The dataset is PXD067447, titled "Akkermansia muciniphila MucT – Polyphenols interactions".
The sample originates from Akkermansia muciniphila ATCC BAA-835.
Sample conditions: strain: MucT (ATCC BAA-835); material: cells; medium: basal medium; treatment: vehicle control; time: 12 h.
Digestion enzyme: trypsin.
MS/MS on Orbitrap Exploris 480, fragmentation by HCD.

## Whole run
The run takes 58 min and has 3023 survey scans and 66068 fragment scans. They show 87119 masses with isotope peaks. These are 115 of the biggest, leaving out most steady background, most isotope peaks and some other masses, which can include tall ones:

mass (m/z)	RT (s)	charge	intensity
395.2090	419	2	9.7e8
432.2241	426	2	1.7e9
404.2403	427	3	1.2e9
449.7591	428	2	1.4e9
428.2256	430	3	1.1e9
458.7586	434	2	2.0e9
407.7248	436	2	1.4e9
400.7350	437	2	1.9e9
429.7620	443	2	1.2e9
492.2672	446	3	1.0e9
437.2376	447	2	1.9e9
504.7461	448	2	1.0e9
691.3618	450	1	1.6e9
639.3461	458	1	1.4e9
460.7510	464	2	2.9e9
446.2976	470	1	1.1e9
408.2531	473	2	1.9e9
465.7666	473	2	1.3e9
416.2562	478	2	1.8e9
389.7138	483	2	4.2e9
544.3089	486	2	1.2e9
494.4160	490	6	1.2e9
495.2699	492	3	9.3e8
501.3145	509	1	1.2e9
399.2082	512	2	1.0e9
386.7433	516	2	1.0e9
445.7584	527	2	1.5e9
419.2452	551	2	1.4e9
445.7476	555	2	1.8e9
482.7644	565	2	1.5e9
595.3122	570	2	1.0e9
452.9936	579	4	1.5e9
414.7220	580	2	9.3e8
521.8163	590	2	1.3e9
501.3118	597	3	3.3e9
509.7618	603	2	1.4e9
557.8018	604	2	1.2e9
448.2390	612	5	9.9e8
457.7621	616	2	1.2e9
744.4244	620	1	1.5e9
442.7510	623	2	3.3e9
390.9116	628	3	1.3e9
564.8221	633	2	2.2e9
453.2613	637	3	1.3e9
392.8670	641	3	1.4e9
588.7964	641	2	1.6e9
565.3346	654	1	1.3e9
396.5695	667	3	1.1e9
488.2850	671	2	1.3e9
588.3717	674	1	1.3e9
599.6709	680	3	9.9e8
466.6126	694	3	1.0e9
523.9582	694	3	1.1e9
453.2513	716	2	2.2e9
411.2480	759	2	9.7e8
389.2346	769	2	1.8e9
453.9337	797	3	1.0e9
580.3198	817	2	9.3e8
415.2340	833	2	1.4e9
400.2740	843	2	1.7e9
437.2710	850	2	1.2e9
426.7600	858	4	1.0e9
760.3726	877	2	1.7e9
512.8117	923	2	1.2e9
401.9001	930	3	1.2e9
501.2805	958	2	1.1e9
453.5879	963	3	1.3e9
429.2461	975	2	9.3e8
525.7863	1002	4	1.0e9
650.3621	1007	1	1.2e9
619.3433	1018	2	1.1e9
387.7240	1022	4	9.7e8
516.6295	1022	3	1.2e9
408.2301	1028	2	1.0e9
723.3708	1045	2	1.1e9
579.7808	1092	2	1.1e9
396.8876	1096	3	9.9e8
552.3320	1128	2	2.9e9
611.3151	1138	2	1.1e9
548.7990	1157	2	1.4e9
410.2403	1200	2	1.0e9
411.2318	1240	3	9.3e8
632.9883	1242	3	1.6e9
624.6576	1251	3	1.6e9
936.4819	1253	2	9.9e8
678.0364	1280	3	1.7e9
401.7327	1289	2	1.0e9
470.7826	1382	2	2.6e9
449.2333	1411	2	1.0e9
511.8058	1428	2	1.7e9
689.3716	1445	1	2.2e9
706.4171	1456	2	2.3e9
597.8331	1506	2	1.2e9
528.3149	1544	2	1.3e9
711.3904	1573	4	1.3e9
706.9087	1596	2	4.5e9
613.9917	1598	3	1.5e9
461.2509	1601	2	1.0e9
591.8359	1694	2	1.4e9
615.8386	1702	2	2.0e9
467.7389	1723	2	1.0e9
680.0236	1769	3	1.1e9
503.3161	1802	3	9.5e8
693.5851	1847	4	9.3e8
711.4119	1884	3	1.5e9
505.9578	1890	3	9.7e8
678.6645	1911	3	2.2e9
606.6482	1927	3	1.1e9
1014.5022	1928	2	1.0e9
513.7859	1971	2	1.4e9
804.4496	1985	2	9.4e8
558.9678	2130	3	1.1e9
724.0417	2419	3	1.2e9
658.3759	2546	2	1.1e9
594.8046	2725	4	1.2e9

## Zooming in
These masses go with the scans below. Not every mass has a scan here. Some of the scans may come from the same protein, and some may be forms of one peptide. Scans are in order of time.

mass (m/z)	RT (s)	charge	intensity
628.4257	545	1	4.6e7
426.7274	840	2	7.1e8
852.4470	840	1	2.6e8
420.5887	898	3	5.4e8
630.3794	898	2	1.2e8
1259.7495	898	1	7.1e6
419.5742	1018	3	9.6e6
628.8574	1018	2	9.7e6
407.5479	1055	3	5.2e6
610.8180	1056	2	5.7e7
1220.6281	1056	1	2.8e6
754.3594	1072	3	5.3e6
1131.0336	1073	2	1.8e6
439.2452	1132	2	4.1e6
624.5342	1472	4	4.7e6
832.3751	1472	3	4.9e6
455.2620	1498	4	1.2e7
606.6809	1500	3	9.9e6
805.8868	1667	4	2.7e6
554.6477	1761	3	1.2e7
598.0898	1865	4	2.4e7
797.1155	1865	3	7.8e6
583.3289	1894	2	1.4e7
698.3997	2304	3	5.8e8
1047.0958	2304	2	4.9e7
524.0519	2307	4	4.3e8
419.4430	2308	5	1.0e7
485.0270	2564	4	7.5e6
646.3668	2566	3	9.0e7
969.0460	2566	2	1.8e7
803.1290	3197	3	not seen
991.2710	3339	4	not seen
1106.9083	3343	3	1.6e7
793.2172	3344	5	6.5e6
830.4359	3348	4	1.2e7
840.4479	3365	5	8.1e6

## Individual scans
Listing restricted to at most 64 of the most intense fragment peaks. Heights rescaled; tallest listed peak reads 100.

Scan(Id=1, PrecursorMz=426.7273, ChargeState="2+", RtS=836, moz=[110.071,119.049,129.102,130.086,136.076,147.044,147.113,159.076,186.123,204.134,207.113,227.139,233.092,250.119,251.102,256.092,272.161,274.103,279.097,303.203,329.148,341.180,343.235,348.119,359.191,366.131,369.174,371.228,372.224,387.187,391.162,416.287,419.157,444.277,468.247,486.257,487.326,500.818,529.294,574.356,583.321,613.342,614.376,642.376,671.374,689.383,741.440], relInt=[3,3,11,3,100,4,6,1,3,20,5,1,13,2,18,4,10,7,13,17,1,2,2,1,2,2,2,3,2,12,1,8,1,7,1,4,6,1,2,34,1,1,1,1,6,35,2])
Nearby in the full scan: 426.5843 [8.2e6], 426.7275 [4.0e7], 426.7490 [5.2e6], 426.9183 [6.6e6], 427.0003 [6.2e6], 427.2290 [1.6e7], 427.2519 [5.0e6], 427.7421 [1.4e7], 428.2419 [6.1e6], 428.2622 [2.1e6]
Peak annotations: 129.102 y1-H2O, 130.086 y1-NH3, 136.076 imm. Y, 147.113 y1, 159.076 internal-SA, 186.123 y2-H2O, 204.134 y2, 251.102 a2, 256.092 internal-DSA-H2O, 272.161 internal-SAL, 274.103 internal-DSA, 279.097 b2, 303.203 y3, 348.119 b3-H2O, 366.131 b3, 371.228 internal-SALV, 387.187 internal-DSAL, 416.287 y4, 419.157 b4-H2O, 487.326 y5, 574.356 y6, 671.374 y7-H2O, 689.383 y7
Best hit: YDSALVGK
ID confidence: near certain, 99%
Other possibilities: none
From: Small ribosomal subunit protein uS7 (rpsG, B2UMU3)

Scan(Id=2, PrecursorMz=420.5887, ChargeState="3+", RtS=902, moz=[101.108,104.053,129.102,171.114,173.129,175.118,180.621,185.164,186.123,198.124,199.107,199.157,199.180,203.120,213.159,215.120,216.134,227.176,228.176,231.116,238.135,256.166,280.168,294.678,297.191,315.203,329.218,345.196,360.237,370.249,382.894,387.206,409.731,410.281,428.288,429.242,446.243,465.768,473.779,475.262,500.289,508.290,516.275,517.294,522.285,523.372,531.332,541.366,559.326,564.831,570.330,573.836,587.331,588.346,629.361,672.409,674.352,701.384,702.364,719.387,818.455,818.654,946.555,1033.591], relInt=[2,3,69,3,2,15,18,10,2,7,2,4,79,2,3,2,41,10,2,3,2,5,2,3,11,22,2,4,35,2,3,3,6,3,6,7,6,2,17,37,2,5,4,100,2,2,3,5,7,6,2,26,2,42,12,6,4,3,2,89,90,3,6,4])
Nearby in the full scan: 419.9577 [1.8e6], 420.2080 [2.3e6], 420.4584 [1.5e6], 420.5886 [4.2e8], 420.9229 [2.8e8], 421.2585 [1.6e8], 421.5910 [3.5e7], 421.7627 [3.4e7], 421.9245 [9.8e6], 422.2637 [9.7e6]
Peak annotations: 101.108 imm. K, 104.053 imm. M, 175.118 y1, 180.621 y3²⁺, 186.123 internal-GK, 198.124 internal-SK-H2O, 199.180 a2, 203.120 internal-VM-CO, 216.134 internal-SK, 227.176 b2, 231.116 internal-VM, 238.135 y4²⁺, 294.678 y5²⁺, 297.191 internal-SKV-H2O, 315.203 internal-SKV, 329.218 internal-ISK, 345.196 y9³⁺, 360.237 y3, 382.894 y10³⁺, 409.731 y7²⁺, 428.288 internal-ISKV, 446.243 internal-SKVM, 473.779 y8²⁺, 475.262 y4, 508.290 y9-H2O²⁺, 517.294 y9²⁺, 541.366 b5, 564.831 y10-H2O²⁺, 570.330 y5-H2O, 573.836 y10²⁺, 588.346 y5, 672.409 b6, 702.364 y6-NH3, 719.387 y6, 818.455 y7, 946.555 y8, 1033.591 y9
Best hit: LISKVMLDGKR
ID confidence: near certain, 99%
Other possibilities: none
From: Small ribosomal subunit protein uS7 (rpsG, B2UMU3)

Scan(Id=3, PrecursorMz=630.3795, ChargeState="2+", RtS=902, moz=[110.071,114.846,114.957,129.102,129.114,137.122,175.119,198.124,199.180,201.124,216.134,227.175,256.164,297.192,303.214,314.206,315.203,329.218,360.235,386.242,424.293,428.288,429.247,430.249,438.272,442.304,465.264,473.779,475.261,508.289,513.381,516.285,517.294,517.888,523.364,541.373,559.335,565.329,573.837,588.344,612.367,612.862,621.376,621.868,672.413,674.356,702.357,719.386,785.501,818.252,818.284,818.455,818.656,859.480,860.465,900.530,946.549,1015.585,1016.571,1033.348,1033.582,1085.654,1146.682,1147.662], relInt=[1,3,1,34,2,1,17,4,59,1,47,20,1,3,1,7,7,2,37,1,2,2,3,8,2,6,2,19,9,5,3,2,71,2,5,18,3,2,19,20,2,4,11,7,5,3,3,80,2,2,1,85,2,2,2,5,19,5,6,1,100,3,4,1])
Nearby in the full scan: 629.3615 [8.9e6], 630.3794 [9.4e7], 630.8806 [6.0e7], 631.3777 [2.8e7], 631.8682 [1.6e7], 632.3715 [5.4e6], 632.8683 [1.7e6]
The same neutral mass as scan 2, at another charge and at about the same time. Shared peaks include that scan's y5, y6, y7, y8, y8²⁺, y9, y9²⁺ and y10²⁺.
Peak annotations: 129.114 imm. R, 175.119 y1, 198.124 internal-SK-H2O, 199.180 a2, 201.124 internal-IS, 216.134 internal-SK, 227.175 b2, 297.192 internal-SKV-H2O, 303.214 y2, 314.206 b3, 315.203 internal-SKV, 329.218 internal-ISK, 360.235 y3, 424.293 b4-H2O, 428.288 internal-ISKV, 442.304 b4, 465.264 y8-NH3²⁺, 473.779 y8²⁺, 475.261 y4, 508.289 y9-H2O²⁺, 517.294 y9²⁺, 523.364 b5-H2O, 541.373 b5, 565.329 y10-NH3²⁺, 573.837 y10²⁺, 588.344 y5, 621.376 precursor-H2O²⁺, 621.868 precursor-NH3²⁺, 672.413 b6, 702.357 y6-NH3, 719.386 y6, 785.501 b7, 818.455 y7, 900.530 b8, 946.549 y8, 1033.582 y9
Best hit: LISKVMLDGKR
ID confidence: near certain, 99%
Other possibilities: none
From: Small ribosomal subunit protein uS7 (rpsG, B2UMU3)

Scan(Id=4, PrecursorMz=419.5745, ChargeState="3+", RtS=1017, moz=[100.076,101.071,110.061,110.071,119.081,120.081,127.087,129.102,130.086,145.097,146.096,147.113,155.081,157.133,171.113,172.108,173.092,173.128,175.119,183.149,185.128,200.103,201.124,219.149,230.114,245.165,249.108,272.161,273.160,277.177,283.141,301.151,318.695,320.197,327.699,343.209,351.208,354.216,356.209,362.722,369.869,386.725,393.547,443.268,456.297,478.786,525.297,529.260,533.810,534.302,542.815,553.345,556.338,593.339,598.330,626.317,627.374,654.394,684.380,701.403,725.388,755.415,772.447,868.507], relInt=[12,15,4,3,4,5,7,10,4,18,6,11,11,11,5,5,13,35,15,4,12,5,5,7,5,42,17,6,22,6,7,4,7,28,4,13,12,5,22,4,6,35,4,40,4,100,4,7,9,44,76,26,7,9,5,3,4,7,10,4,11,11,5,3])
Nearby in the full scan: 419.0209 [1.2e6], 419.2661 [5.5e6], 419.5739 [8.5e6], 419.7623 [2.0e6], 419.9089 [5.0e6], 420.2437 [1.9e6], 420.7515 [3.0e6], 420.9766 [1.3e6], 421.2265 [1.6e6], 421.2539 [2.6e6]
Peak annotations: 101.071 imm. Q, 145.097 a2, 155.081 b2-H2O, 157.133 internal-AL-CO, 172.108 internal-QA-CO, 173.092 b2, 175.119 y1, 185.128 internal-AL, 200.103 internal-QA, 230.114 internal-TQ, 283.141 b3-H2O, 301.151 b3, 351.208 y6²⁺, 386.725 y7²⁺, 443.268 y8²⁺, 478.786 y9²⁺, 533.810 y10-H2O²⁺, 534.302 y10-NH3²⁺, 542.815 y10²⁺, 593.339 y11²⁺, 701.403 y6, 755.415 y7-NH3, 772.447 y7, 868.507 y8-NH3
Best hit: ATQALAGALRER
ID confidence: near certain, 99%
Other possibilities: none
From: Beta-lactamase domain protein (Amuc_0238, B2UMD2)

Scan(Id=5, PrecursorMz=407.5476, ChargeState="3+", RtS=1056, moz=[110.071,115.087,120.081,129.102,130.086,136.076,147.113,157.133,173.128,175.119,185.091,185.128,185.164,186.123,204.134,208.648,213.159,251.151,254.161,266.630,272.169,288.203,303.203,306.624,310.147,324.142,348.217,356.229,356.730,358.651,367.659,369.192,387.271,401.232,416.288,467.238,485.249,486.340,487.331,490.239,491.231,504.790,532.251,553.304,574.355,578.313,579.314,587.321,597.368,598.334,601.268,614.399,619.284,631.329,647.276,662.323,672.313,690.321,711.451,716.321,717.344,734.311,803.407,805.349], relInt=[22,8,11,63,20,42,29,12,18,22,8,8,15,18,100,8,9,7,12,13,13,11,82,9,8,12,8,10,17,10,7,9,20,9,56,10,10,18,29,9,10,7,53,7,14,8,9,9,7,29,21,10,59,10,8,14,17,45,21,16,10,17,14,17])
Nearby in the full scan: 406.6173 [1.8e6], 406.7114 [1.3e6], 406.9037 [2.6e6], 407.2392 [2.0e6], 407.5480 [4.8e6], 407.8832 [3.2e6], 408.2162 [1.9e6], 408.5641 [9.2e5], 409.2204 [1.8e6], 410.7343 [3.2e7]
Against scan 1, the neutral mass is about 368.18 Da heavier. Recurring here: scan 1's y1, y2, y3, y4 and y6. Shifted by that mass: scan 1's b2 to 647.276 (b5 here), b3 to 734.311 (b6 here).
Peak annotations: 129.102 y1-H2O, 130.086 y1-NH3, 136.076 imm. Y, 147.113 y1, 157.133 internal-AL-CO, 185.091 a2, 185.128 internal-AL, 185.164 internal-LV-CO, 186.123 y2-H2O, 204.134 y2, 208.648 y4²⁺, 213.159 internal-LV, 254.161 internal-PR, 266.630 b4²⁺, 303.203 y3, 324.142 b5²⁺, 358.651 b6-H2O²⁺, 367.659 b6²⁺, 369.192 b3, 416.288 y4, 532.251 b4, 553.304 y10²⁺, 574.355 y6, 619.284 a5, 647.276 b5, 690.321 internal-PRYDSA, 734.311 b6, 805.349 b7
Best hit: DPRYDSALVGK
ID confidence: near certain, 99%
Other possibilities: none
From: Small ribosomal subunit protein uS7 (rpsG, B2UMU3)
Probable co-eluting peptide: QELHPQVVIR (3+), giving 175.119 y1, 288.203 y2, 387.271 y3, 486.340 y4, 614.399 y5, 711.451 y6

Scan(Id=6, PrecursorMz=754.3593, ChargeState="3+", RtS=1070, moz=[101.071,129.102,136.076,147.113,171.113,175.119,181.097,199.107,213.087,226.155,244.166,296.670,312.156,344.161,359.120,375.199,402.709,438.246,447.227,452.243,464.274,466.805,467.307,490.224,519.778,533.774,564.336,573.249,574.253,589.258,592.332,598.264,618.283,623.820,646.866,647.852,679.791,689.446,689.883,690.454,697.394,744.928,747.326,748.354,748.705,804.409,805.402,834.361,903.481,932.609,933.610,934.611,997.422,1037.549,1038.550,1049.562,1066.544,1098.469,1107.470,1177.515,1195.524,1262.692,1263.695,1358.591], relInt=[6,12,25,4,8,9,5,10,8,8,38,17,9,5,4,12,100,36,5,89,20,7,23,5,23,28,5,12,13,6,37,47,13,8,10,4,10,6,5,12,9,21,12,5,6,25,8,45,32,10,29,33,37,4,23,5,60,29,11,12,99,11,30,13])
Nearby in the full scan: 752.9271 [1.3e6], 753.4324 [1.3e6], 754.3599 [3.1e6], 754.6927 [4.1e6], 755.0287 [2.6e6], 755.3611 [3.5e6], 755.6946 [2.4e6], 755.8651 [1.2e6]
Peak annotations: 101.071 imm. Q, 136.076 imm. Y, 171.113 internal-GI, 175.119 y1, 181.097 internal-PT-H2O, 199.107 internal-PT, 213.087 internal-PD, 296.670 b5²⁺, 312.156 internal-PDV, 375.199 y3, 402.709 b7²⁺, 452.243 b8²⁺, 464.274 b4, 490.224 y4, 533.774 b9²⁺, 564.336 a5, 589.258 y10-H2O²⁺, 592.332 b5, 598.264 y10²⁺, 618.283 y5, 623.820 b11-H2O²⁺, 679.791 y11²⁺, 747.326 y6, 748.354 precursor-H2O³⁺, 804.409 b7, 834.361 y7, 903.481 b8, 997.422 y8, 1038.550 a9, 1066.544 b9, 1098.469 y9, 1177.515 y10-H2O, 1195.524 y10, 1358.591 y11
Best hit: RGIHQPDVYPTYSEQDAER
ID confidence: near certain, 99%
Other possibilities: none
From: Beta-lactamase domain protein (Amuc_0238, B2UMD2)

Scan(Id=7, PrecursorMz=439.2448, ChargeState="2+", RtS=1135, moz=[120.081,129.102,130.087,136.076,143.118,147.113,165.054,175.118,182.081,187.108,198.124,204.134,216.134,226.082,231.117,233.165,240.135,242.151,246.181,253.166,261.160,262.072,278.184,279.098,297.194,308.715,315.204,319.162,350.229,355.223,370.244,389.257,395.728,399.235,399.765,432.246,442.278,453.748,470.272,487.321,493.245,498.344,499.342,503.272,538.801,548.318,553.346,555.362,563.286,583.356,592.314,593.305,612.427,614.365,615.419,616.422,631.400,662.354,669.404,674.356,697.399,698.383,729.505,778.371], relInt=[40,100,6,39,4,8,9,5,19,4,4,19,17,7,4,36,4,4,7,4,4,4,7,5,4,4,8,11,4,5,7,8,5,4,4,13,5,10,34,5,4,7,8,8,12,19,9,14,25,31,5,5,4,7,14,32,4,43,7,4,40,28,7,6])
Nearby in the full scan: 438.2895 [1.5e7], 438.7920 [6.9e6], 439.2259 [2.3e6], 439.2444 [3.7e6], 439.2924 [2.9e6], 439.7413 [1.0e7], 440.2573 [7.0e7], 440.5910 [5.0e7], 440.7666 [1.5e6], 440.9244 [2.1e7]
Peak annotations: 129.102 y1-H2O, 130.087 y1-NH3, 147.113 y1, 187.108 y2-NH3, 198.124 b2-H2O, 204.134 y2, 216.134 b2, 297.194 b3-H2O, 315.204 b3, 319.162 y3, 395.728 y7²⁺, 432.246 y4, 563.286 y5, 662.354 y6, 674.356 b6
Best hit: SKVMLDGK
ID confidence: near certain, 99%
Other possibilities: none
From: Small ribosomal subunit protein uS7 (rpsG, B2UMU3)

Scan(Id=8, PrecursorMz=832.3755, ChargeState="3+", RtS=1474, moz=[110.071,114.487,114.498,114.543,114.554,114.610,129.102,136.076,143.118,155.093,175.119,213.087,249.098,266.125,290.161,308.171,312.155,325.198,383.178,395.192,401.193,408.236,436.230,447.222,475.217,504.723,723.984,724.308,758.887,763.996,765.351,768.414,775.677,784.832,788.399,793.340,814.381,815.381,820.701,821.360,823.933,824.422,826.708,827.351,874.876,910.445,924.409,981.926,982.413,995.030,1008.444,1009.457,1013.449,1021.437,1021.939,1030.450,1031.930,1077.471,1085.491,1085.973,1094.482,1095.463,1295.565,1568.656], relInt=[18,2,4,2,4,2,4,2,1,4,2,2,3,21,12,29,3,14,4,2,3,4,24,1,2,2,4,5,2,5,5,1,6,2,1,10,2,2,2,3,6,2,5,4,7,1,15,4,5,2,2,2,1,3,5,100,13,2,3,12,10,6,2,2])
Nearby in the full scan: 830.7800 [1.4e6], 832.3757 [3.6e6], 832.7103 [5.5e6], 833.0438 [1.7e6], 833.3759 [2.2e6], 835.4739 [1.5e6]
Peak annotations: 110.071 imm. H, 136.076 imm. Y, 143.118 a2, 175.119 y1, 213.087 internal-PD, 266.125 internal-HQ, 290.161 b3-H2O, 308.171 b3, 312.155 internal-PDV, 383.178 y6²⁺, 408.236 a4, 436.230 b4, 475.217 internal-PDVY, 504.723 y8²⁺, 765.351 y6, 775.677 y19³⁺, 784.832 y13-NH3²⁺, 793.340 y13²⁺, 826.708 precursor-NH3³⁺, 874.876 y14²⁺, 910.445 b8, 924.409 y15²⁺, 981.926 y16²⁺, 1008.444 y8, 1021.437 y17-H2O²⁺, 1021.939 y17-NH3²⁺, 1030.450 y17²⁺, 1085.491 y18-H2O²⁺, 1085.973 y18-NH3²⁺, 1094.482 y18²⁺, 1095.463 b19²⁺, 1568.656 y13-NH3
Best hit: GIHQPDVYPTYSEQDAERCMR
ID confidence: near certain, 99%
Other possibilities: none
From: Beta-lactamase domain protein (Amuc_0238, B2UMD2)

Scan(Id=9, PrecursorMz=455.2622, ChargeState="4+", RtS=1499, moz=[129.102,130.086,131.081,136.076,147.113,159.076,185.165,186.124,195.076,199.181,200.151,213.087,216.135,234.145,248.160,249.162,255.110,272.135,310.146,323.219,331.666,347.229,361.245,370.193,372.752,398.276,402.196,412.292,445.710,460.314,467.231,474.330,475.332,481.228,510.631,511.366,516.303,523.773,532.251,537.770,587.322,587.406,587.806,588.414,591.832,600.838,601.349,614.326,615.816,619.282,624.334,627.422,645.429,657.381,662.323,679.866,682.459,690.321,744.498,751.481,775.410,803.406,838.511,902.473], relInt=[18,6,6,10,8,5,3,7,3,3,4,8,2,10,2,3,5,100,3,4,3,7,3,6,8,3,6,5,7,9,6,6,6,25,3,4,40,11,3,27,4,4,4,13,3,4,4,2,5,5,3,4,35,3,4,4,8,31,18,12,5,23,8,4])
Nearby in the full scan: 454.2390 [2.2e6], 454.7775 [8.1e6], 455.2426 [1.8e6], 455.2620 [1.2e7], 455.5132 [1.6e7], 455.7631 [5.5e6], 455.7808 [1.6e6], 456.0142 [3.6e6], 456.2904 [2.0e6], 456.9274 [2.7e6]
Peak annotations: 129.102 y1-H2O, 130.086 y1-NH3, 131.081 internal-SA-CO, 136.076 imm. Y, 147.113 y1, 159.076 internal-SA, 186.124 internal-GK, 213.087 internal-DP, 216.135 y2-H2O, 234.145 y2, 255.110 b2-NH3, 272.135 b2, 323.219 y6²⁺, 347.229 y3, 372.752 y7²⁺, 398.276 internal-LVGK, 402.196 b6²⁺, 412.292 internal-GKLI, 445.710 b7²⁺, 460.314 y4, 481.228 b8²⁺, 516.303 y14³⁺, 532.251 internal-DPRY, 537.770 b9²⁺, 588.414 y5, 615.816 b11²⁺, 619.282 internal-PRYDS, 627.422 y6-H2O, 645.429 y6, 679.866 b12²⁺, 690.321 internal-PRYDSA, 744.498 y7
Best hit: RDPRYDSALVGKLISK
ID confidence: near certain, 99%
Other possibilities: none
From: Small ribosomal subunit protein uS7 (rpsG, B2UMU3)

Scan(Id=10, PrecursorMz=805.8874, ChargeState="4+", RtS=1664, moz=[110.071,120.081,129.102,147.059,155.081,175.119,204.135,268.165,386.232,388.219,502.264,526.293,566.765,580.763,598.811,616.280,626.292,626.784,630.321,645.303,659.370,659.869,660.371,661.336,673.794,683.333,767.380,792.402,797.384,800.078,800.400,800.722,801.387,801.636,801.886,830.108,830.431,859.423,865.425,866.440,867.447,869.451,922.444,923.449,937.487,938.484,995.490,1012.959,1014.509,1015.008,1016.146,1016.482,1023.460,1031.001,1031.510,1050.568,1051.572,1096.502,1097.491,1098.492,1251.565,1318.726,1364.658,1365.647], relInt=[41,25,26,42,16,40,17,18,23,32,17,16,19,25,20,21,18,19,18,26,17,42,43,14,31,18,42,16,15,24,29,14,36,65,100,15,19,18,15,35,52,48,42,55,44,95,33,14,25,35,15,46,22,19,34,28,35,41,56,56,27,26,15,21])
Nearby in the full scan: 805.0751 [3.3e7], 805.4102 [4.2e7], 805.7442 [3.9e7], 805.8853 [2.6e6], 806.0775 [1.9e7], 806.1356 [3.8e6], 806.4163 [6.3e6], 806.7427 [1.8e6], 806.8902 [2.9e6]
Peak annotations: 110.071 imm. H, 120.081 imm. F, 175.119 y1, 386.232 y7²⁺, 580.763 b10²⁺, 598.811 y10²⁺, 616.280 b11²⁺, 645.303 b5, 673.794 b12²⁺, 801.387 precursor-H2O⁴⁺, 801.636 precursor-NH3⁴⁺, 801.886 precursor-NH3⁴⁺ iso1, 859.423 y23³⁺, 869.451 y15²⁺, 995.490 y17²⁺, 1012.959 b18²⁺, 1016.146 b27³⁺, 1016.482 b27³⁺ iso1, 1023.460 b9, 1031.001 y18²⁺, 1031.510 y18²⁺ iso1
Best hit: IREMDSFSGHADHGELLEYFDRTGGPKR
ID confidence: very likely, 90%
Other possibilities: none
From: Beta-lactamase domain protein (Amuc_0238, B2UMD2)

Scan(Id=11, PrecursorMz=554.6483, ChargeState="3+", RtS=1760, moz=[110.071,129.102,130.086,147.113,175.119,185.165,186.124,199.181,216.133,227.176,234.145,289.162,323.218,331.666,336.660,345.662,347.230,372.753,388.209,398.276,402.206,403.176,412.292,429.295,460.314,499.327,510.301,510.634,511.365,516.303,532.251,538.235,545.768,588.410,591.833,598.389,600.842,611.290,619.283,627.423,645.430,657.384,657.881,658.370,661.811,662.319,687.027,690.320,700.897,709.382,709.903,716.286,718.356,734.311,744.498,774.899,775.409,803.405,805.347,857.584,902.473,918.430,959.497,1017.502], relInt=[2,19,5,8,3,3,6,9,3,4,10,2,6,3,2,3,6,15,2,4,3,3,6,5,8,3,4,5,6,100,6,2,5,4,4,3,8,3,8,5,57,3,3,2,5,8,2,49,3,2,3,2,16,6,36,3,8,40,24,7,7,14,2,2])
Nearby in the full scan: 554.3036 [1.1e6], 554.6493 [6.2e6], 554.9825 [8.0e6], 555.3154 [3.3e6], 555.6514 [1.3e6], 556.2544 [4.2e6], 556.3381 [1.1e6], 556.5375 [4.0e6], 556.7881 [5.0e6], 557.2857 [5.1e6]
Relative to scan 9, the neutral mass is about 156.10 Da lighter. The peaks in common include that scan's y3, y4, y5, y6, y6²⁺, y7, y7²⁺ and y14³⁺. Shifted by that mass, divided by the ion's charge: that scan's b8²⁺ to 403.176 (b7²⁺ here).
Peak annotations: 129.102 y1-H2O, 130.086 y1-NH3, 147.113 y1, 216.133 y2-H2O, 234.145 y2, 323.218 y6²⁺, 347.230 y3, 372.753 y7²⁺, 398.276 internal-LVGK, 403.176 b7²⁺, 412.292 internal-GKLI, 429.295 y8²⁺, 460.314 y4, 499.327 y10-H2O²⁺, 516.303 y14³⁺, 532.251 b4, 588.410 y5, 619.283 internal-PRYDS, 627.423 y6-H2O, 645.430 y6, 690.320 internal-PRYDSA, 734.311 b6, 744.498 y7, 805.347 b7, 857.584 y8, 918.430 b8, 1017.502 b9
Best hit: DPRYDSALVGKLISK
ID confidence: near certain, 98%
Other possibilities: none
From: Small ribosomal subunit protein uS7 (rpsG, B2UMU3)

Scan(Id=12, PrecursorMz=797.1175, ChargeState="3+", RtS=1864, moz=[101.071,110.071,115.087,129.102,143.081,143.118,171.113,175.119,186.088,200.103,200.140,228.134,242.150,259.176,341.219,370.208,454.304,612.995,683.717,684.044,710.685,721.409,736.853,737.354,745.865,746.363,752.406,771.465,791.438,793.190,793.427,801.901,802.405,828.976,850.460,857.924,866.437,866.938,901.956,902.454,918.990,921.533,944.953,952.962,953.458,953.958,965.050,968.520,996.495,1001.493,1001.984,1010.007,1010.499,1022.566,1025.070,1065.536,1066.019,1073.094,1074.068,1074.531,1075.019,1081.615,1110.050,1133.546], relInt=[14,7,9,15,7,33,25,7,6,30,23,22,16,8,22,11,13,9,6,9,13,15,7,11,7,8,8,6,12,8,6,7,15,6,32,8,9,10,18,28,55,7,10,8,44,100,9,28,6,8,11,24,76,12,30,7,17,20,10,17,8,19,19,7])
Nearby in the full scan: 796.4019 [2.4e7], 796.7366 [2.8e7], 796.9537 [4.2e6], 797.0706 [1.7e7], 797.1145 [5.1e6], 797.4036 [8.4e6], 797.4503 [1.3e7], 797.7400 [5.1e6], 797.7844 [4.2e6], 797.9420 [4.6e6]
Peak annotations: 101.071 imm. Q, 110.071 imm. H, 175.119 y1, 200.103 internal-AGA, 200.140 a2, 228.134 b2, 242.150 internal-LAG, 341.219 b3, 454.304 b4, 683.717 y19³⁺, 721.409 y20³⁺, 791.438 precursor-NH3³⁺, 850.460 y16²⁺, 918.990 y17²⁺, 968.520 y18²⁺, 1025.070 y19²⁺, 1073.094 y20-NH3²⁺, 1081.615 y20²⁺
Best hit: NIILVHGEEKATQALAGALRER
ID confidence: very likely, 90%
Other possibilities: none
From: Beta-lactamase domain protein (Amuc_0238, B2UMD2)

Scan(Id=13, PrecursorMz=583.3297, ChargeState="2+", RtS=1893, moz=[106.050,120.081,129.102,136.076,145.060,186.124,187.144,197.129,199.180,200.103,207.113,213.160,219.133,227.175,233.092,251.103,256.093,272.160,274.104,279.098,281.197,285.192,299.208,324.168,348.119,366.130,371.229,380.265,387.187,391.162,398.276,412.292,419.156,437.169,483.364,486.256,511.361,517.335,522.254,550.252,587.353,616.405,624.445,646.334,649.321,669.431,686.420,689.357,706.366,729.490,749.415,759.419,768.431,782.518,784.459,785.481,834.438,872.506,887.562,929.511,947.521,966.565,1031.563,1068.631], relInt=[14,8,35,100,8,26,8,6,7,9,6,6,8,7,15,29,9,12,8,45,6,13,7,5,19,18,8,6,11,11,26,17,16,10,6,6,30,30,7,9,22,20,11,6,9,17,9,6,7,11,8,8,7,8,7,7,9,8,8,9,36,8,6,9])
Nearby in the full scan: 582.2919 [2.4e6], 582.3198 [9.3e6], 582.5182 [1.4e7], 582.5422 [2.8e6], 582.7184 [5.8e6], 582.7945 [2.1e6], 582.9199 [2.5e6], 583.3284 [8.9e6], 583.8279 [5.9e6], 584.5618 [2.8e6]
Against scan 1, the neutral mass is about 313.20 Da heavier. Shared peaks include scan 1's b2 and b3. Moved by the same mass: that scan's y2 to 517.335 (y5 here), y3 to 616.405 (y6 here), y4 to 729.490 (y7 here), y6 to 887.562 (y9 here).
Peak annotations: 106.050 y1, 136.076 imm. Y, 186.124 internal-GK, 199.180 internal-LI-CO, 213.160 internal-LV, 219.133 y2, 227.175 internal-LI, 251.103 a2, 256.093 internal-DSA-H2O, 272.160 internal-SAL, 274.104 internal-DSA, 279.098 b2, 285.192 internal-VGK, 299.208 internal-GKL, 348.119 b3-H2O, 366.130 b3, 371.229 internal-SALV, 387.187 internal-DSAL, 398.276 internal-LVGK, 412.292 internal-GKLI, 419.156 b4-H2O, 437.169 b4, 517.335 y5, 522.254 a5, 550.252 b5, 616.405 y6, 649.321 b6, 729.490 y7, 782.518 y8-H2O, 834.438 b8, 887.562 y9, 929.511 b9-H2O, 947.521 b9
Best hit: YDSALVGKLIS
ID confidence: near certain, 99%
Other possibilities: none
From: Small ribosomal subunit protein uS7 (rpsG, B2UMU3)

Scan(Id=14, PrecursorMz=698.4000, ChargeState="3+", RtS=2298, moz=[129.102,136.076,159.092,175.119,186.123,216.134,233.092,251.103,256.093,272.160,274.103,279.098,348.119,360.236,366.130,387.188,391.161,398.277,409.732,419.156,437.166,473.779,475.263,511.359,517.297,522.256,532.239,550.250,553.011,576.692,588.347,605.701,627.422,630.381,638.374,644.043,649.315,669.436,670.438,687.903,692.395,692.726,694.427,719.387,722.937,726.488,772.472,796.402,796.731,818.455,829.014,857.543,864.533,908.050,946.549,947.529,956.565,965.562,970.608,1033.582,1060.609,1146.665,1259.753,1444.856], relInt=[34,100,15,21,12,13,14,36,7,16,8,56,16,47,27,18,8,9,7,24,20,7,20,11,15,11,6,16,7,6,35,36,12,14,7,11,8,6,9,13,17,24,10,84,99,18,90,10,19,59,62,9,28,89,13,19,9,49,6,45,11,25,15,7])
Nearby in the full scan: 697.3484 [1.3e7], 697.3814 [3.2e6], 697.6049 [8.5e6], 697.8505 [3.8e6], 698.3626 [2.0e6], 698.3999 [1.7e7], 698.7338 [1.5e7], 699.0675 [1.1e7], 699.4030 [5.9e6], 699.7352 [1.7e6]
Compared with scan 3, the neutral mass is about 833.43 Da heavier. The peaks in common include that scan's y4, y5, y6, y7, y8, y8²⁺, y9 and y9²⁺. Shifted by that mass: that scan's b2 to 1060.609 (b10 here).
Peak annotations: 136.076 imm. Y, 175.119 y1, 186.123 internal-GK, 216.134 internal-SK, 251.103 a2, 256.093 internal-DSA-H2O, 272.160 internal-SAL, 274.103 internal-DSA, 279.098 b2, 348.119 b3-H2O, 360.236 y3, 366.130 b3, 387.188 internal-DSAL, 398.277 internal-LVGK, 409.732 y7²⁺, 419.156 b4-H2O, 437.166 b4, 473.779 y8²⁺, 475.263 y4, 517.297 y9²⁺, 522.256 a5, 532.239 b5-H2O, 550.250 b5, 576.692 y16³⁺, 588.347 y5, 605.701 y17³⁺, 630.381 y11²⁺, 638.374 b12²⁺, 644.043 y18³⁺, 649.315 b6, 687.903 b13²⁺, 692.395 precursor-H2O³⁺, 692.726 precursor-NH3³⁺, 694.427 y12²⁺, 719.387 y6, 722.937 y13²⁺, 772.472 y14²⁺, 818.455 y7, 829.014 y15²⁺, 864.533 y16²⁺, 908.050 y17²⁺, 946.549 y8, 947.529 b9, 956.565 y18-H2O²⁺, 965.562 y18²⁺, 1033.582 y9, 1060.609 b10, 1146.665 y10, 1259.753 y11, 1444.856 y13
Best hit: YDSALVGKLISKVMLDGKR
ID confidence: near certain, 99%
Other possibilities: none
From: Small ribosomal subunit protein uS7 (rpsG, B2UMU3)

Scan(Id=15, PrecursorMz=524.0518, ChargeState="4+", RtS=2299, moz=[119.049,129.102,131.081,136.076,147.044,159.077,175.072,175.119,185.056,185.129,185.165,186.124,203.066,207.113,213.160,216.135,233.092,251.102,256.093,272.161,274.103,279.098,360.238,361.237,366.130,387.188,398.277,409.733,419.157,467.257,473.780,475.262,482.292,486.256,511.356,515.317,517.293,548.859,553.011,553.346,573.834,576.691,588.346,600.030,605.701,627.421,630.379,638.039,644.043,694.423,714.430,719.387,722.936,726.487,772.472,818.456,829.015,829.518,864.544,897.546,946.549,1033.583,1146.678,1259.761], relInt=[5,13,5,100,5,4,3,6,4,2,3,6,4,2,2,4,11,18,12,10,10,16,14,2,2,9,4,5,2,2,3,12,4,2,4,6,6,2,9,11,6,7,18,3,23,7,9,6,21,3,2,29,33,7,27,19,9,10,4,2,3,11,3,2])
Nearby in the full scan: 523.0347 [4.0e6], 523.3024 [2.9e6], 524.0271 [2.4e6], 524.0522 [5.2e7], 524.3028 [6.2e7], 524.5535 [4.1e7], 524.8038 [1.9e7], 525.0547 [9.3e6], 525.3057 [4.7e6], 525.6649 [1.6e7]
The same neutral mass as scan 14, at another charge and at about the same time. Recurring here: that scan's y11²⁺, y12²⁺, y13²⁺, y14²⁺, y15²⁺, y16³⁺, y17³⁺ and y18³⁺.
Peak annotations: 131.081 internal-SA-CO, 136.076 imm. Y, 159.077 internal-SA, 175.072 internal-DS-CO, 175.119 y1, 185.056 internal-DS-H2O, 185.129 internal-AL, 185.165 internal-LV-CO, 186.124 internal-GK, 203.066 internal-DS, 213.160 internal-LV, 216.135 internal-SK, 251.102 a2, 256.093 internal-DSA-H2O, 272.161 internal-SAL, 274.103 internal-DSA, 279.098 b2, 360.238 y3, 366.130 b3, 387.188 internal-DSAL, 398.277 internal-LVGK, 409.733 y7²⁺, 419.157 b4-H2O, 473.780 y8²⁺, 475.262 y4, 482.292 y13³⁺, 515.317 y14³⁺, 517.293 y9²⁺, 553.011 y15³⁺, 553.346 y15³⁺ iso1, 573.834 y10²⁺, 576.691 y16³⁺, 588.346 y5, 605.701 y17³⁺, 630.379 y11²⁺, 644.043 y18³⁺, 694.423 y12²⁺, 714.430 y13-NH3²⁺, 719.387 y6, 722.936 y13²⁺, 772.472 y14²⁺, 818.456 y7, 829.015 y15²⁺, 829.518 y15²⁺ iso1, 946.549 y8, 1033.583 y9, 1259.761 y11
Best hit: YDSALVGKLISKVMLDGKR
ID confidence: near certain, 99%
Other possibilities: none
From: Small ribosomal subunit protein uS7 (rpsG, B2UMU3)

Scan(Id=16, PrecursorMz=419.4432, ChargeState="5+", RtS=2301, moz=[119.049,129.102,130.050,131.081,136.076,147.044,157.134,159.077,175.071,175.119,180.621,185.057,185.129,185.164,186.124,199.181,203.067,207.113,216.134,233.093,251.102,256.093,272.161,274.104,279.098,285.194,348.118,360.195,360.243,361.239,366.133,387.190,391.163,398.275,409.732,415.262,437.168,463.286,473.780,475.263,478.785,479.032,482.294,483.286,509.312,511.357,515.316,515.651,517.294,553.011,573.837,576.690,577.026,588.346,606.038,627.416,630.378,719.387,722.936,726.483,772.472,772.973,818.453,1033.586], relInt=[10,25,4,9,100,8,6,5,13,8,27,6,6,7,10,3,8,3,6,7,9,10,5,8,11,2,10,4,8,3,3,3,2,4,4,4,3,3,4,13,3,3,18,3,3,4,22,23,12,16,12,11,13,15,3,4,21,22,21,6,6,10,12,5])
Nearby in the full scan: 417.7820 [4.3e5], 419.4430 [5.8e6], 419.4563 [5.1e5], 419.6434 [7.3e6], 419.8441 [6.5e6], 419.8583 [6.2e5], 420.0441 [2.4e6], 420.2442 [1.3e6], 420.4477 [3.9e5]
Same neutral mass as scan 14, at another charge and at about the same time. The peaks in common include that scan's y7²⁺, y8²⁺, y9, y9²⁺, y11²⁺, y13²⁺, y14²⁺ and y16³⁺.
Peak annotations: 131.081 internal-SA-CO, 136.076 imm. Y, 157.134 internal-AL-CO, 159.077 internal-SA, 175.071 internal-DS-CO, 175.119 y1, 180.621 y3²⁺, 185.057 internal-DS-H2O, 185.129 internal-AL, 186.124 internal-GK, 203.067 internal-DS, 216.134 internal-SK, 251.102 a2, 256.093 internal-DSA-H2O, 272.161 internal-SAL, 274.104 internal-DSA, 279.098 b2, 285.194 internal-VGK, 348.118 b3-H2O, 360.195 y6²⁺, 366.133 b3, 387.190 internal-DSAL, 398.275 internal-LVGK, 409.732 y7²⁺, 437.168 b4, 463.286 y12³⁺, 473.780 y8²⁺, 475.263 y4, 482.294 y13³⁺, 515.316 y14³⁺, 515.651 y14³⁺ iso1, 517.294 y9²⁺, 553.011 y15³⁺, 573.837 y10²⁺, 576.690 y16³⁺, 577.026 y16³⁺ iso1, 588.346 y5, 630.378 y11²⁺, 719.387 y6, 722.936 y13²⁺, 772.472 y14²⁺, 772.973 y14²⁺ iso1, 818.453 y7, 1033.586 y9
Best hit: YDSALVGKLISKVMLDGKR
ID confidence: near certain, 99%
Other possibilities: none
From: Small ribosomal subunit protein uS7 (rpsG, B2UMU3)

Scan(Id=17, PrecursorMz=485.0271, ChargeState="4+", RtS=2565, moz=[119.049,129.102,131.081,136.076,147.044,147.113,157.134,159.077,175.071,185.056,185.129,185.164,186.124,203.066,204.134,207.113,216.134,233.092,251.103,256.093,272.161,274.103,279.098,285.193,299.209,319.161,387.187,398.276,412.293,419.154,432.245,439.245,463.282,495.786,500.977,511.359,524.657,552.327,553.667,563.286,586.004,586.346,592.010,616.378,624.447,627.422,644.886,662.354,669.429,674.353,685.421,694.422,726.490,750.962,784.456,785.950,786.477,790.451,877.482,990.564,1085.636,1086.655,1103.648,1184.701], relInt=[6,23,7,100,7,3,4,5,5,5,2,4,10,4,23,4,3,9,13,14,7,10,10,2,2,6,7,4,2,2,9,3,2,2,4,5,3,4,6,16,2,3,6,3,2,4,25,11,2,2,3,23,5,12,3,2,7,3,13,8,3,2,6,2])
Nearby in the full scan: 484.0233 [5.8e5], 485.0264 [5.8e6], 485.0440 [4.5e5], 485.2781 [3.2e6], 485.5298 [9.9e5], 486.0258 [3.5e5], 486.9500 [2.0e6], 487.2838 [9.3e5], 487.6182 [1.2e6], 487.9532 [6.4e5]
Relative to scan 15, the neutral mass is about 156.10 Da lighter. The peaks in common include scan 15's b2. Moved by the same mass: scan 15's y3 to 204.134 (y2 here), y4 to 319.161 (y3 here), y5 to 432.245 (y4 here), y6 to 563.286 (y5 here), y7 to 662.354 (y6 here).
Peak annotations: 129.102 y1-H2O, 131.081 internal-SA-CO, 136.076 imm. Y, 147.113 y1, 157.134 internal-AL-CO, 159.077 internal-SA, 175.071 internal-DS-CO, 185.056 internal-DS-H2O, 185.129 internal-AL, 186.124 y2-H2O, 203.066 internal-DS, 204.134 y2, 216.134 internal-SK, 251.103 a2, 256.093 internal-DSA-H2O, 272.161 internal-SAL, 274.103 internal-DSA, 279.098 b2, 285.193 internal-VGK, 299.209 internal-GKL, 319.161 y3, 387.187 internal-DSAL, 398.276 internal-LVGK, 412.293 internal-GKLI, 419.154 b4-H2O, 432.245 y4, 439.245 y8²⁺, 463.282 y13³⁺, 495.786 y9²⁺, 500.977 y14³⁺, 524.657 y15³⁺, 552.327 y10²⁺, 553.667 y16³⁺, 563.286 y5, 592.010 y17³⁺, 616.378 y11²⁺, 644.886 y12²⁺, 662.354 y6, 685.421 y13-H2O²⁺, 694.422 y13²⁺, 750.962 y14²⁺, 786.477 y15²⁺, 790.451 y7, 877.482 y8, 990.564 y9, 1085.636 y10-H2O, 1103.648 y10
Best hit: YDSALVGKLISKVMLDGK
ID confidence: near certain, 99%
Other possibilities: none
From: Small ribosomal subunit protein uS7 (rpsG, B2UMU3)

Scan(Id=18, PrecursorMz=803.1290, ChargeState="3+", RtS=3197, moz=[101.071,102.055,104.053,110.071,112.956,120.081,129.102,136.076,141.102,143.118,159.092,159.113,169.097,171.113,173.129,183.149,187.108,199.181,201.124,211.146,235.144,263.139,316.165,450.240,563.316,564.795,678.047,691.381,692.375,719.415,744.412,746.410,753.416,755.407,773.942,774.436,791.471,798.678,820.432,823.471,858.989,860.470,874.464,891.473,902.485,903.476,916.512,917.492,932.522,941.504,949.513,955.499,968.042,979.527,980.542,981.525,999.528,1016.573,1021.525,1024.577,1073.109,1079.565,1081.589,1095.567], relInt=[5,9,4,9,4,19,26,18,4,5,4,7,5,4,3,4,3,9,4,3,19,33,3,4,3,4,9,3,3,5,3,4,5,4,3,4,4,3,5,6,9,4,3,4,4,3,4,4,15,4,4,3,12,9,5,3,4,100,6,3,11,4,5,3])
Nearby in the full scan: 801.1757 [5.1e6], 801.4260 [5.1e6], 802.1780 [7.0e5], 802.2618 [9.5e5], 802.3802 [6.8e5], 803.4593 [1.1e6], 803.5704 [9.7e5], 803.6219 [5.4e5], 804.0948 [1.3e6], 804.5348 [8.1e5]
Peak annotations: 101.071 imm. Q, 102.055 imm. E, 120.081 imm. F, 136.076 imm. Y, 141.102 internal-PA-CO, 143.118 internal-AV-CO, 169.097 internal-PA, 171.113 internal-AV, 235.144 a2, 263.139 b2, 316.165 internal-PAF, 678.047 y17³⁺, 691.381 b6, 744.412 b7-H2O, 773.942 y12²⁺, 791.471 y6, 823.471 y13²⁺, 858.989 y14²⁺, 932.522 y15²⁺, 968.042 y16²⁺, 1016.573 y17²⁺, 1073.109 y18²⁺
Best hit: VYIPAFAVERTQQLLYLLNR
ID confidence: very likely, 90%
Other possibilities: none
From: Beta-lactamase domain protein (Amuc_0238, B2UMD2)

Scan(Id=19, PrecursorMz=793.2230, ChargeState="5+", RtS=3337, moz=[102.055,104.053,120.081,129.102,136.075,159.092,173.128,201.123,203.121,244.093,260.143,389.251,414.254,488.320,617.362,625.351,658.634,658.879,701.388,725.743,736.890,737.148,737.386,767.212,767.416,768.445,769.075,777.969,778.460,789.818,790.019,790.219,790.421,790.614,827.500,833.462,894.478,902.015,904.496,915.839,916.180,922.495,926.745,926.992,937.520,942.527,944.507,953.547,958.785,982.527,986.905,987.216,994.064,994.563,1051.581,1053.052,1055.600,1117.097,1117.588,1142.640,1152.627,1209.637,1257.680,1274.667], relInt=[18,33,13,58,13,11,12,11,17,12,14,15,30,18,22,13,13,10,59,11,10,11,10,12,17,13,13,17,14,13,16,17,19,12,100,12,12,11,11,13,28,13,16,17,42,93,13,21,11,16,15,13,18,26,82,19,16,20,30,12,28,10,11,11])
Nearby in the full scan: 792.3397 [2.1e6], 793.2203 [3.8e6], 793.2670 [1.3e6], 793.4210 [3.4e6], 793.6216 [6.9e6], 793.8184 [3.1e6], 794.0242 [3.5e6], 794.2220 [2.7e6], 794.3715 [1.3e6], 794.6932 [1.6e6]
Peak annotations: 102.055 imm. E, 104.053 imm. M, 136.075 imm. Y, 173.128 internal-SL-CO, 201.123 internal-SL, 203.121 a2, 244.093 internal-NE, 389.251 y3, 414.254 y7²⁺, 488.320 y4, 617.362 y5, 625.351 b17³⁺, 701.388 b19³⁺, 827.500 y7, 937.520 b17²⁺, 942.527 y8, 994.064 b18²⁺, 994.563 b18²⁺ iso1, 1051.581 b19²⁺, 1117.097 b20²⁺, 1142.640 y10, 1152.627 b21²⁺, 1209.637 b22²⁺, 1257.680 y11
Best hit: VMLDGKRSLAERIVYAAIDMANEGTDSIDPLEVITR
ID confidence: very likely, 90%
Other possibilities: none
From: Small ribosomal subunit protein uS7 (rpsG, B2UMU3)

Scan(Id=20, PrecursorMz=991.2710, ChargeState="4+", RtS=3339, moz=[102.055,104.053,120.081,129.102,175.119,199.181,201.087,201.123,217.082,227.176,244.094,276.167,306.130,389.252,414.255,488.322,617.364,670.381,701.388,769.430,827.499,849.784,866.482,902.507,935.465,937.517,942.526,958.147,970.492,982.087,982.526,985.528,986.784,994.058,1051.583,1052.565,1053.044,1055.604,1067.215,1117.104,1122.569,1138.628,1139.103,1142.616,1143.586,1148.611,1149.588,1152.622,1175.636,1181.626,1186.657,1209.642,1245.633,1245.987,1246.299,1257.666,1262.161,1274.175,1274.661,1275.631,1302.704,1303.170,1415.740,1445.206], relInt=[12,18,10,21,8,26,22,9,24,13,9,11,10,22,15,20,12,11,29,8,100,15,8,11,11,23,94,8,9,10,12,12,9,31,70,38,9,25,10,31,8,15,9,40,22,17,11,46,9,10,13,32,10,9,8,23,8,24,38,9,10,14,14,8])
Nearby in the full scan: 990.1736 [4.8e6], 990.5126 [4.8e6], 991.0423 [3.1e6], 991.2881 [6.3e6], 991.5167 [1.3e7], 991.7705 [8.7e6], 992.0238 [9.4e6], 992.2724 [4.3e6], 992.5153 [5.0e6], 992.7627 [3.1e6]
The same neutral mass as scan 19, in a different charge state and at about the same time. Recurring here: scan 19's b22²⁺, y3, y4, y5, y7, y7²⁺, y8 and y11.
Peak annotations: 102.055 imm. E, 104.053 imm. M, 175.119 y1, 201.087 internal-AE, 201.123 internal-SL, 217.082 internal-TD, 244.094 internal-NE, 276.167 y2, 389.252 y3, 414.255 y7²⁺, 488.322 y4, 617.364 y5, 701.388 b19³⁺, 827.499 y7, 849.784 b23³⁺, 866.482 b15²⁺, 937.517 b17²⁺, 942.526 y8, 994.058 b18²⁺, 1051.583 b19²⁺, 1055.604 y9, 1117.104 b20²⁺, 1149.588 y31³⁺, 1152.622 b21²⁺, 1209.642 b22²⁺, 1257.666 y11, 1274.175 b23²⁺, 1415.740 y13, 1445.206 b27-H2O²⁺
Best hit: VMLDGKRSLAERIVYAAIDMANEGTDSIDPLEVITR
ID confidence: near certain, 99%
Other possibilities: none
From: Small ribosomal subunit protein uS7 (rpsG, B2UMU3)

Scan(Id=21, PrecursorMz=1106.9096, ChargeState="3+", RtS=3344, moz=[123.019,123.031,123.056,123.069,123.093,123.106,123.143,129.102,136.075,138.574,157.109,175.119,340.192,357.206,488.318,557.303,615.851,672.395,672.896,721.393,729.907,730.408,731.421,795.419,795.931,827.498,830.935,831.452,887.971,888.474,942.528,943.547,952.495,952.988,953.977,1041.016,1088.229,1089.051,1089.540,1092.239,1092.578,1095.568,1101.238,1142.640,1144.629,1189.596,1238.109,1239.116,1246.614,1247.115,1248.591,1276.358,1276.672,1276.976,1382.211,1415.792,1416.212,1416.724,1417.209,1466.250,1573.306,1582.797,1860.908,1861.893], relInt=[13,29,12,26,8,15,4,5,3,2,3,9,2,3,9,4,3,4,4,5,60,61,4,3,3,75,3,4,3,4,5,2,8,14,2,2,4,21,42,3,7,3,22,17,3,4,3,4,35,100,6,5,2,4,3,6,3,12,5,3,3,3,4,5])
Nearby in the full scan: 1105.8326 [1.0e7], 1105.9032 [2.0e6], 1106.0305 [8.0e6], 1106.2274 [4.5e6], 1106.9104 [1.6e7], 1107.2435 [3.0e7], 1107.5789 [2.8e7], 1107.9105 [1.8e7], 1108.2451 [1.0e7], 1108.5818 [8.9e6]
Against scan 20, the neutral mass is about 643.35 Da lighter. Recurring here: scan 20's y1, y4, y7 and y8. Shifted by that mass, divided by the ion's charge: scan 20's b17²⁺ to 615.851 (b11²⁺ here), b18²⁺ to 672.395 (b12²⁺ here), b19²⁺ to 729.907 (b13²⁺ here), b20²⁺ to 795.419 (b14²⁺ here), b21²⁺ to 830.935 (b15²⁺ here).
Peak annotations: 136.075 imm. Y, 157.109 y1-H2O, 175.119 y1, 340.192 b3-NH3, 357.206 b6²⁺, 488.318 y4, 557.303 b5, 615.851 b11²⁺, 672.395 b12²⁺, 672.896 b12²⁺ iso1, 721.393 b13-NH3²⁺, 729.907 b13²⁺, 730.408 b13²⁺ iso1, 795.419 b14²⁺, 827.498 y7, 830.935 b15²⁺, 887.971 b16²⁺, 888.474 b16²⁺ iso1, 942.528 y8, 952.495 b17²⁺, 952.988 b17²⁺ iso1, 1089.051 b20²⁺, 1101.238 precursor-NH3³⁺, 1142.640 y10, 1238.109 b23-NH3²⁺, 1246.614 b23²⁺, 1247.115 y23²⁺, 1416.212 b26²⁺, 1573.306 y29-NH3²⁺, 1860.908 y17
Best hit: RSLAERIVYAAIDMANEGTDSIDPLEVITR
ID confidence: near certain, 99%
Other possibilities: none
From: Small ribosomal subunit protein uS7 (rpsG, B2UMU3)

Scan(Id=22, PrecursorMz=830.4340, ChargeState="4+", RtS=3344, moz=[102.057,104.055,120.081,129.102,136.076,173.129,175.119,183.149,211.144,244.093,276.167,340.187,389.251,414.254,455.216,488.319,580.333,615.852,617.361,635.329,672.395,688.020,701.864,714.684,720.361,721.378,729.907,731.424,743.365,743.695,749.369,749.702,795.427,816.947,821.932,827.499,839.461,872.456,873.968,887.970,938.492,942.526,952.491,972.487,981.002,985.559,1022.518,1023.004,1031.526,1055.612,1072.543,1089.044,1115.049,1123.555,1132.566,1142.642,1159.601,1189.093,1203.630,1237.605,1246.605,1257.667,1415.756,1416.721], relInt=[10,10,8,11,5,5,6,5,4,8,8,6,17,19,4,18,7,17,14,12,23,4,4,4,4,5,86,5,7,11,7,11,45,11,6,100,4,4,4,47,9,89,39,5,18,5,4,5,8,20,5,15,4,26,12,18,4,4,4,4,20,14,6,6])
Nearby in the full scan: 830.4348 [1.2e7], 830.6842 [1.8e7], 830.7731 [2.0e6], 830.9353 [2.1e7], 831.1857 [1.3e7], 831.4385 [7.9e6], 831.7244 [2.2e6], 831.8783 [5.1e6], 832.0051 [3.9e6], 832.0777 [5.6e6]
Same neutral mass as scan 21, in a different charge state and at about the same time. The peaks in common include scan 21's b17²⁺, b20²⁺, b23²⁺, y1, y4, y7, y8 and y10.
Peak annotations: 102.057 imm. E, 104.055 imm. M, 136.076 imm. Y, 175.119 y1, 183.149 internal-PL-CO, 211.144 internal-PL, 244.093 internal-NE, 276.167 y2, 340.187 internal-PLE, 389.251 y3, 414.254 y7²⁺, 455.216 internal-DPLE, 488.319 y4, 580.333 b10²⁺, 615.852 b11²⁺, 617.361 y5, 635.329 b17³⁺, 672.395 b12²⁺, 688.020 b19³⁺, 729.907 b13²⁺, 795.427 b14²⁺, 827.499 y7, 887.970 b16²⁺, 942.526 y8, 952.491 b17²⁺, 972.487 b18-NH3²⁺, 981.002 b18²⁺, 1022.518 b19-H2O²⁺, 1023.004 b19-NH3²⁺, 1031.526 b19²⁺, 1055.612 y9, 1089.044 b20²⁺, 1123.555 b21-H2O²⁺, 1142.642 y10, 1189.093 b22²⁺, 1237.605 b23-H2O²⁺, 1246.605 b23²⁺, 1257.667 y11
Best hit: RSLAERIVYAAIDMANEGTDSIDPLEVITR
ID confidence: near certain, 99%
Other possibilities: none
From: Small ribosomal subunit protein uS7 (rpsG, B2UMU3)

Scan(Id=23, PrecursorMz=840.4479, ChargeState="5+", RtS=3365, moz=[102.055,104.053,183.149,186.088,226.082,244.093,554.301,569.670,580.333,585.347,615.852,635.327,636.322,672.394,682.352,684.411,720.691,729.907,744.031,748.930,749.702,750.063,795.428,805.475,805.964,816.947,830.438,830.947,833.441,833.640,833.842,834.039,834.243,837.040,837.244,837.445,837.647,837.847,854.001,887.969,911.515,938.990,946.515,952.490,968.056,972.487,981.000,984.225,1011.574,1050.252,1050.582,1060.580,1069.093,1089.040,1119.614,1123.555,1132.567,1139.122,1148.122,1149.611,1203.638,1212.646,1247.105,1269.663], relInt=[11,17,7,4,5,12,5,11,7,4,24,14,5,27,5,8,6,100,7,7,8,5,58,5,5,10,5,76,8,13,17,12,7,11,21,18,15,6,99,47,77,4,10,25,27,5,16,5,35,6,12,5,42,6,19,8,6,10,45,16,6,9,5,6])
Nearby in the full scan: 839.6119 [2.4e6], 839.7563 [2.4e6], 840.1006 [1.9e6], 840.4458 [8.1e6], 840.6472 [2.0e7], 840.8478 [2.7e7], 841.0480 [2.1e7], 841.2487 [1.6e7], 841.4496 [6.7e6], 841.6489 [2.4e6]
Relative to scan 21, the neutral mass is about 879.50 Da heavier. The peaks in common include scan 21's b11²⁺, b12²⁺, b13²⁺, b14²⁺, b15²⁺, b16²⁺, b17²⁺ and b20²⁺.
Peak annotations: 102.055 imm. E, 104.053 imm. M, 186.088 internal-AN, 226.082 internal-NE-H2O, 244.093 internal-NE, 554.301 b15³⁺, 569.670 y15³⁺, 580.333 b10²⁺, 585.347 y5, 615.852 b11²⁺, 635.327 b17³⁺, 672.394 b12²⁺, 684.411 y12²⁺, 729.907 b13²⁺, 748.930 y13²⁺, 795.428 b14²⁺, 805.475 y14²⁺, 830.947 b15²⁺, 837.040 precursor-NH3⁵⁺, 837.244 precursor-NH3⁵⁺ iso1, 837.445 precursor-NH3⁵⁺ iso2, 837.647 precursor-NH3⁵⁺ iso3, 854.001 y15²⁺, 887.969 b16²⁺, 911.515 y16²⁺, 952.490 b17²⁺, 968.056 y17²⁺, 972.487 b18-NH3²⁺, 981.000 b18²⁺, 1011.574 y18²⁺, 1060.580 y19-NH3²⁺, 1069.093 y19²⁺, 1089.040 b20²⁺, 1119.614 y20²⁺, 1123.555 b21-H2O²⁺, 1139.122 y21-H2O²⁺, 1148.122 y21²⁺, 1203.638 y22-H2O²⁺, 1212.646 y22²⁺, 1269.663 y23²⁺
Best hit: RSLAERIVYAAIDMANEGTDSIDPLEVITRAIENAKPR
ID confidence: very likely, 90%
Other possibilities: none
From: Small ribosomal subunit protein uS7 (rpsG, B2UMU3)

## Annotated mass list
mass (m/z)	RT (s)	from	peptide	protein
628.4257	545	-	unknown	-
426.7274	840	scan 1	YDSALVGK	rpsG
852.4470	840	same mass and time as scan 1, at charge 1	YDSALVGK	rpsG
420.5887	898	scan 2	LISKVMLDGKR	rpsG
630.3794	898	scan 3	LISKVMLDGKR	rpsG
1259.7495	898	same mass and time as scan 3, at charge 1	LISKVMLDGKR	rpsG
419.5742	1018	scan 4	ATQALAGALRER	Beta-lactamase domain protein (B2UMD2)
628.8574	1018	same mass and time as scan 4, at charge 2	ATQALAGALRER	Beta-lactamase domain protein (B2UMD2)
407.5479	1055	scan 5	DPRYDSALVGK	rpsG
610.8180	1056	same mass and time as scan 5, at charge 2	DPRYDSALVGK	rpsG
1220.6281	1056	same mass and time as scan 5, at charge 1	DPRYDSALVGK	rpsG
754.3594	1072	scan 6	RGIHQPDVYPTYSEQDAER	Beta-lactamase domain protein (B2UMD2)
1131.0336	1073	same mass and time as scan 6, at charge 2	RGIHQPDVYPTYSEQDAER	Beta-lactamase domain protein (B2UMD2)
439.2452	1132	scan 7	SKVMLDGK	rpsG
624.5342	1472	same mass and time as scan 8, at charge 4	GIHQPDVYPTYSEQDAERCMR	Beta-lactamase domain protein (B2UMD2)
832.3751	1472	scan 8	GIHQPDVYPTYSEQDAERCMR	Beta-lactamase domain protein (B2UMD2)
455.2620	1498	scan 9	RDPRYDSALVGKLISK	rpsG
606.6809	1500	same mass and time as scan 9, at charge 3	RDPRYDSALVGKLISK	rpsG
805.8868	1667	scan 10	IREMDSFSGHADHGELLEYFDRTGGPKR	Beta-lactamase domain protein (B2UMD2)
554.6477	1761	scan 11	DPRYDSALVGKLISK	rpsG
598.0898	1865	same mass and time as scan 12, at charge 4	NIILVHGEEKATQALAGALRER	Beta-lactamase domain protein (B2UMD2)
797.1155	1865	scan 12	NIILVHGEEKATQALAGALRER	Beta-lactamase domain protein (B2UMD2)
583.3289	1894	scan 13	YDSALVGKLIS	rpsG
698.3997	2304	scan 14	YDSALVGKLISKVMLDGKR	rpsG
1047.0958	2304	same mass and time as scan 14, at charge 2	YDSALVGKLISKVMLDGKR	rpsG
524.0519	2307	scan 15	YDSALVGKLISKVMLDGKR	rpsG
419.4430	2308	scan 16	YDSALVGKLISKVMLDGKR	rpsG
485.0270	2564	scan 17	YDSALVGKLISKVMLDGK	rpsG
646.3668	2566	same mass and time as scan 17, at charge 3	YDSALVGKLISKVMLDGK	rpsG
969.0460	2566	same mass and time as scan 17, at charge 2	YDSALVGKLISKVMLDGK	rpsG
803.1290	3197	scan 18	VYIPAFAVERTQQLLYLLNR	Beta-lactamase domain protein (B2UMD2)
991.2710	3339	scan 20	VMLDGKRSLAERIVYAAIDMANEGTDSIDPLEVITR	rpsG
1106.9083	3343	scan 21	RSLAERIVYAAIDMANEGTDSIDPLEVITR	rpsG
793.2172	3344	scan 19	VMLDGKRSLAERIVYAAIDMANEGTDSIDPLEVITR	rpsG
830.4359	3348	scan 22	RSLAERIVYAAIDMANEGTDSIDPLEVITR	rpsG
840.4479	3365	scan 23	RSLAERIVYAAIDMANEGTDSIDPLEVITRAIENAKPR	rpsG

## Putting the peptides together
- Scans 1, 2, 3, 5, 7, 9, 11, 13, 14, 15, 16, 17, 19, 20, 21, 22 and 23: 12 peptides of Small ribosomal subunit protein uS7 (rpsG, B2UMU3). These scans cover residues 14-73 of its 157 residues.
- Scans 4, 6, 8, 10, 12 and 18: 6 peptides of Beta-lactamase domain protein (Amuc_0238, B2UMD2). These scans cover residues 118-139, 248-267 and 403-452 of its 468 residues.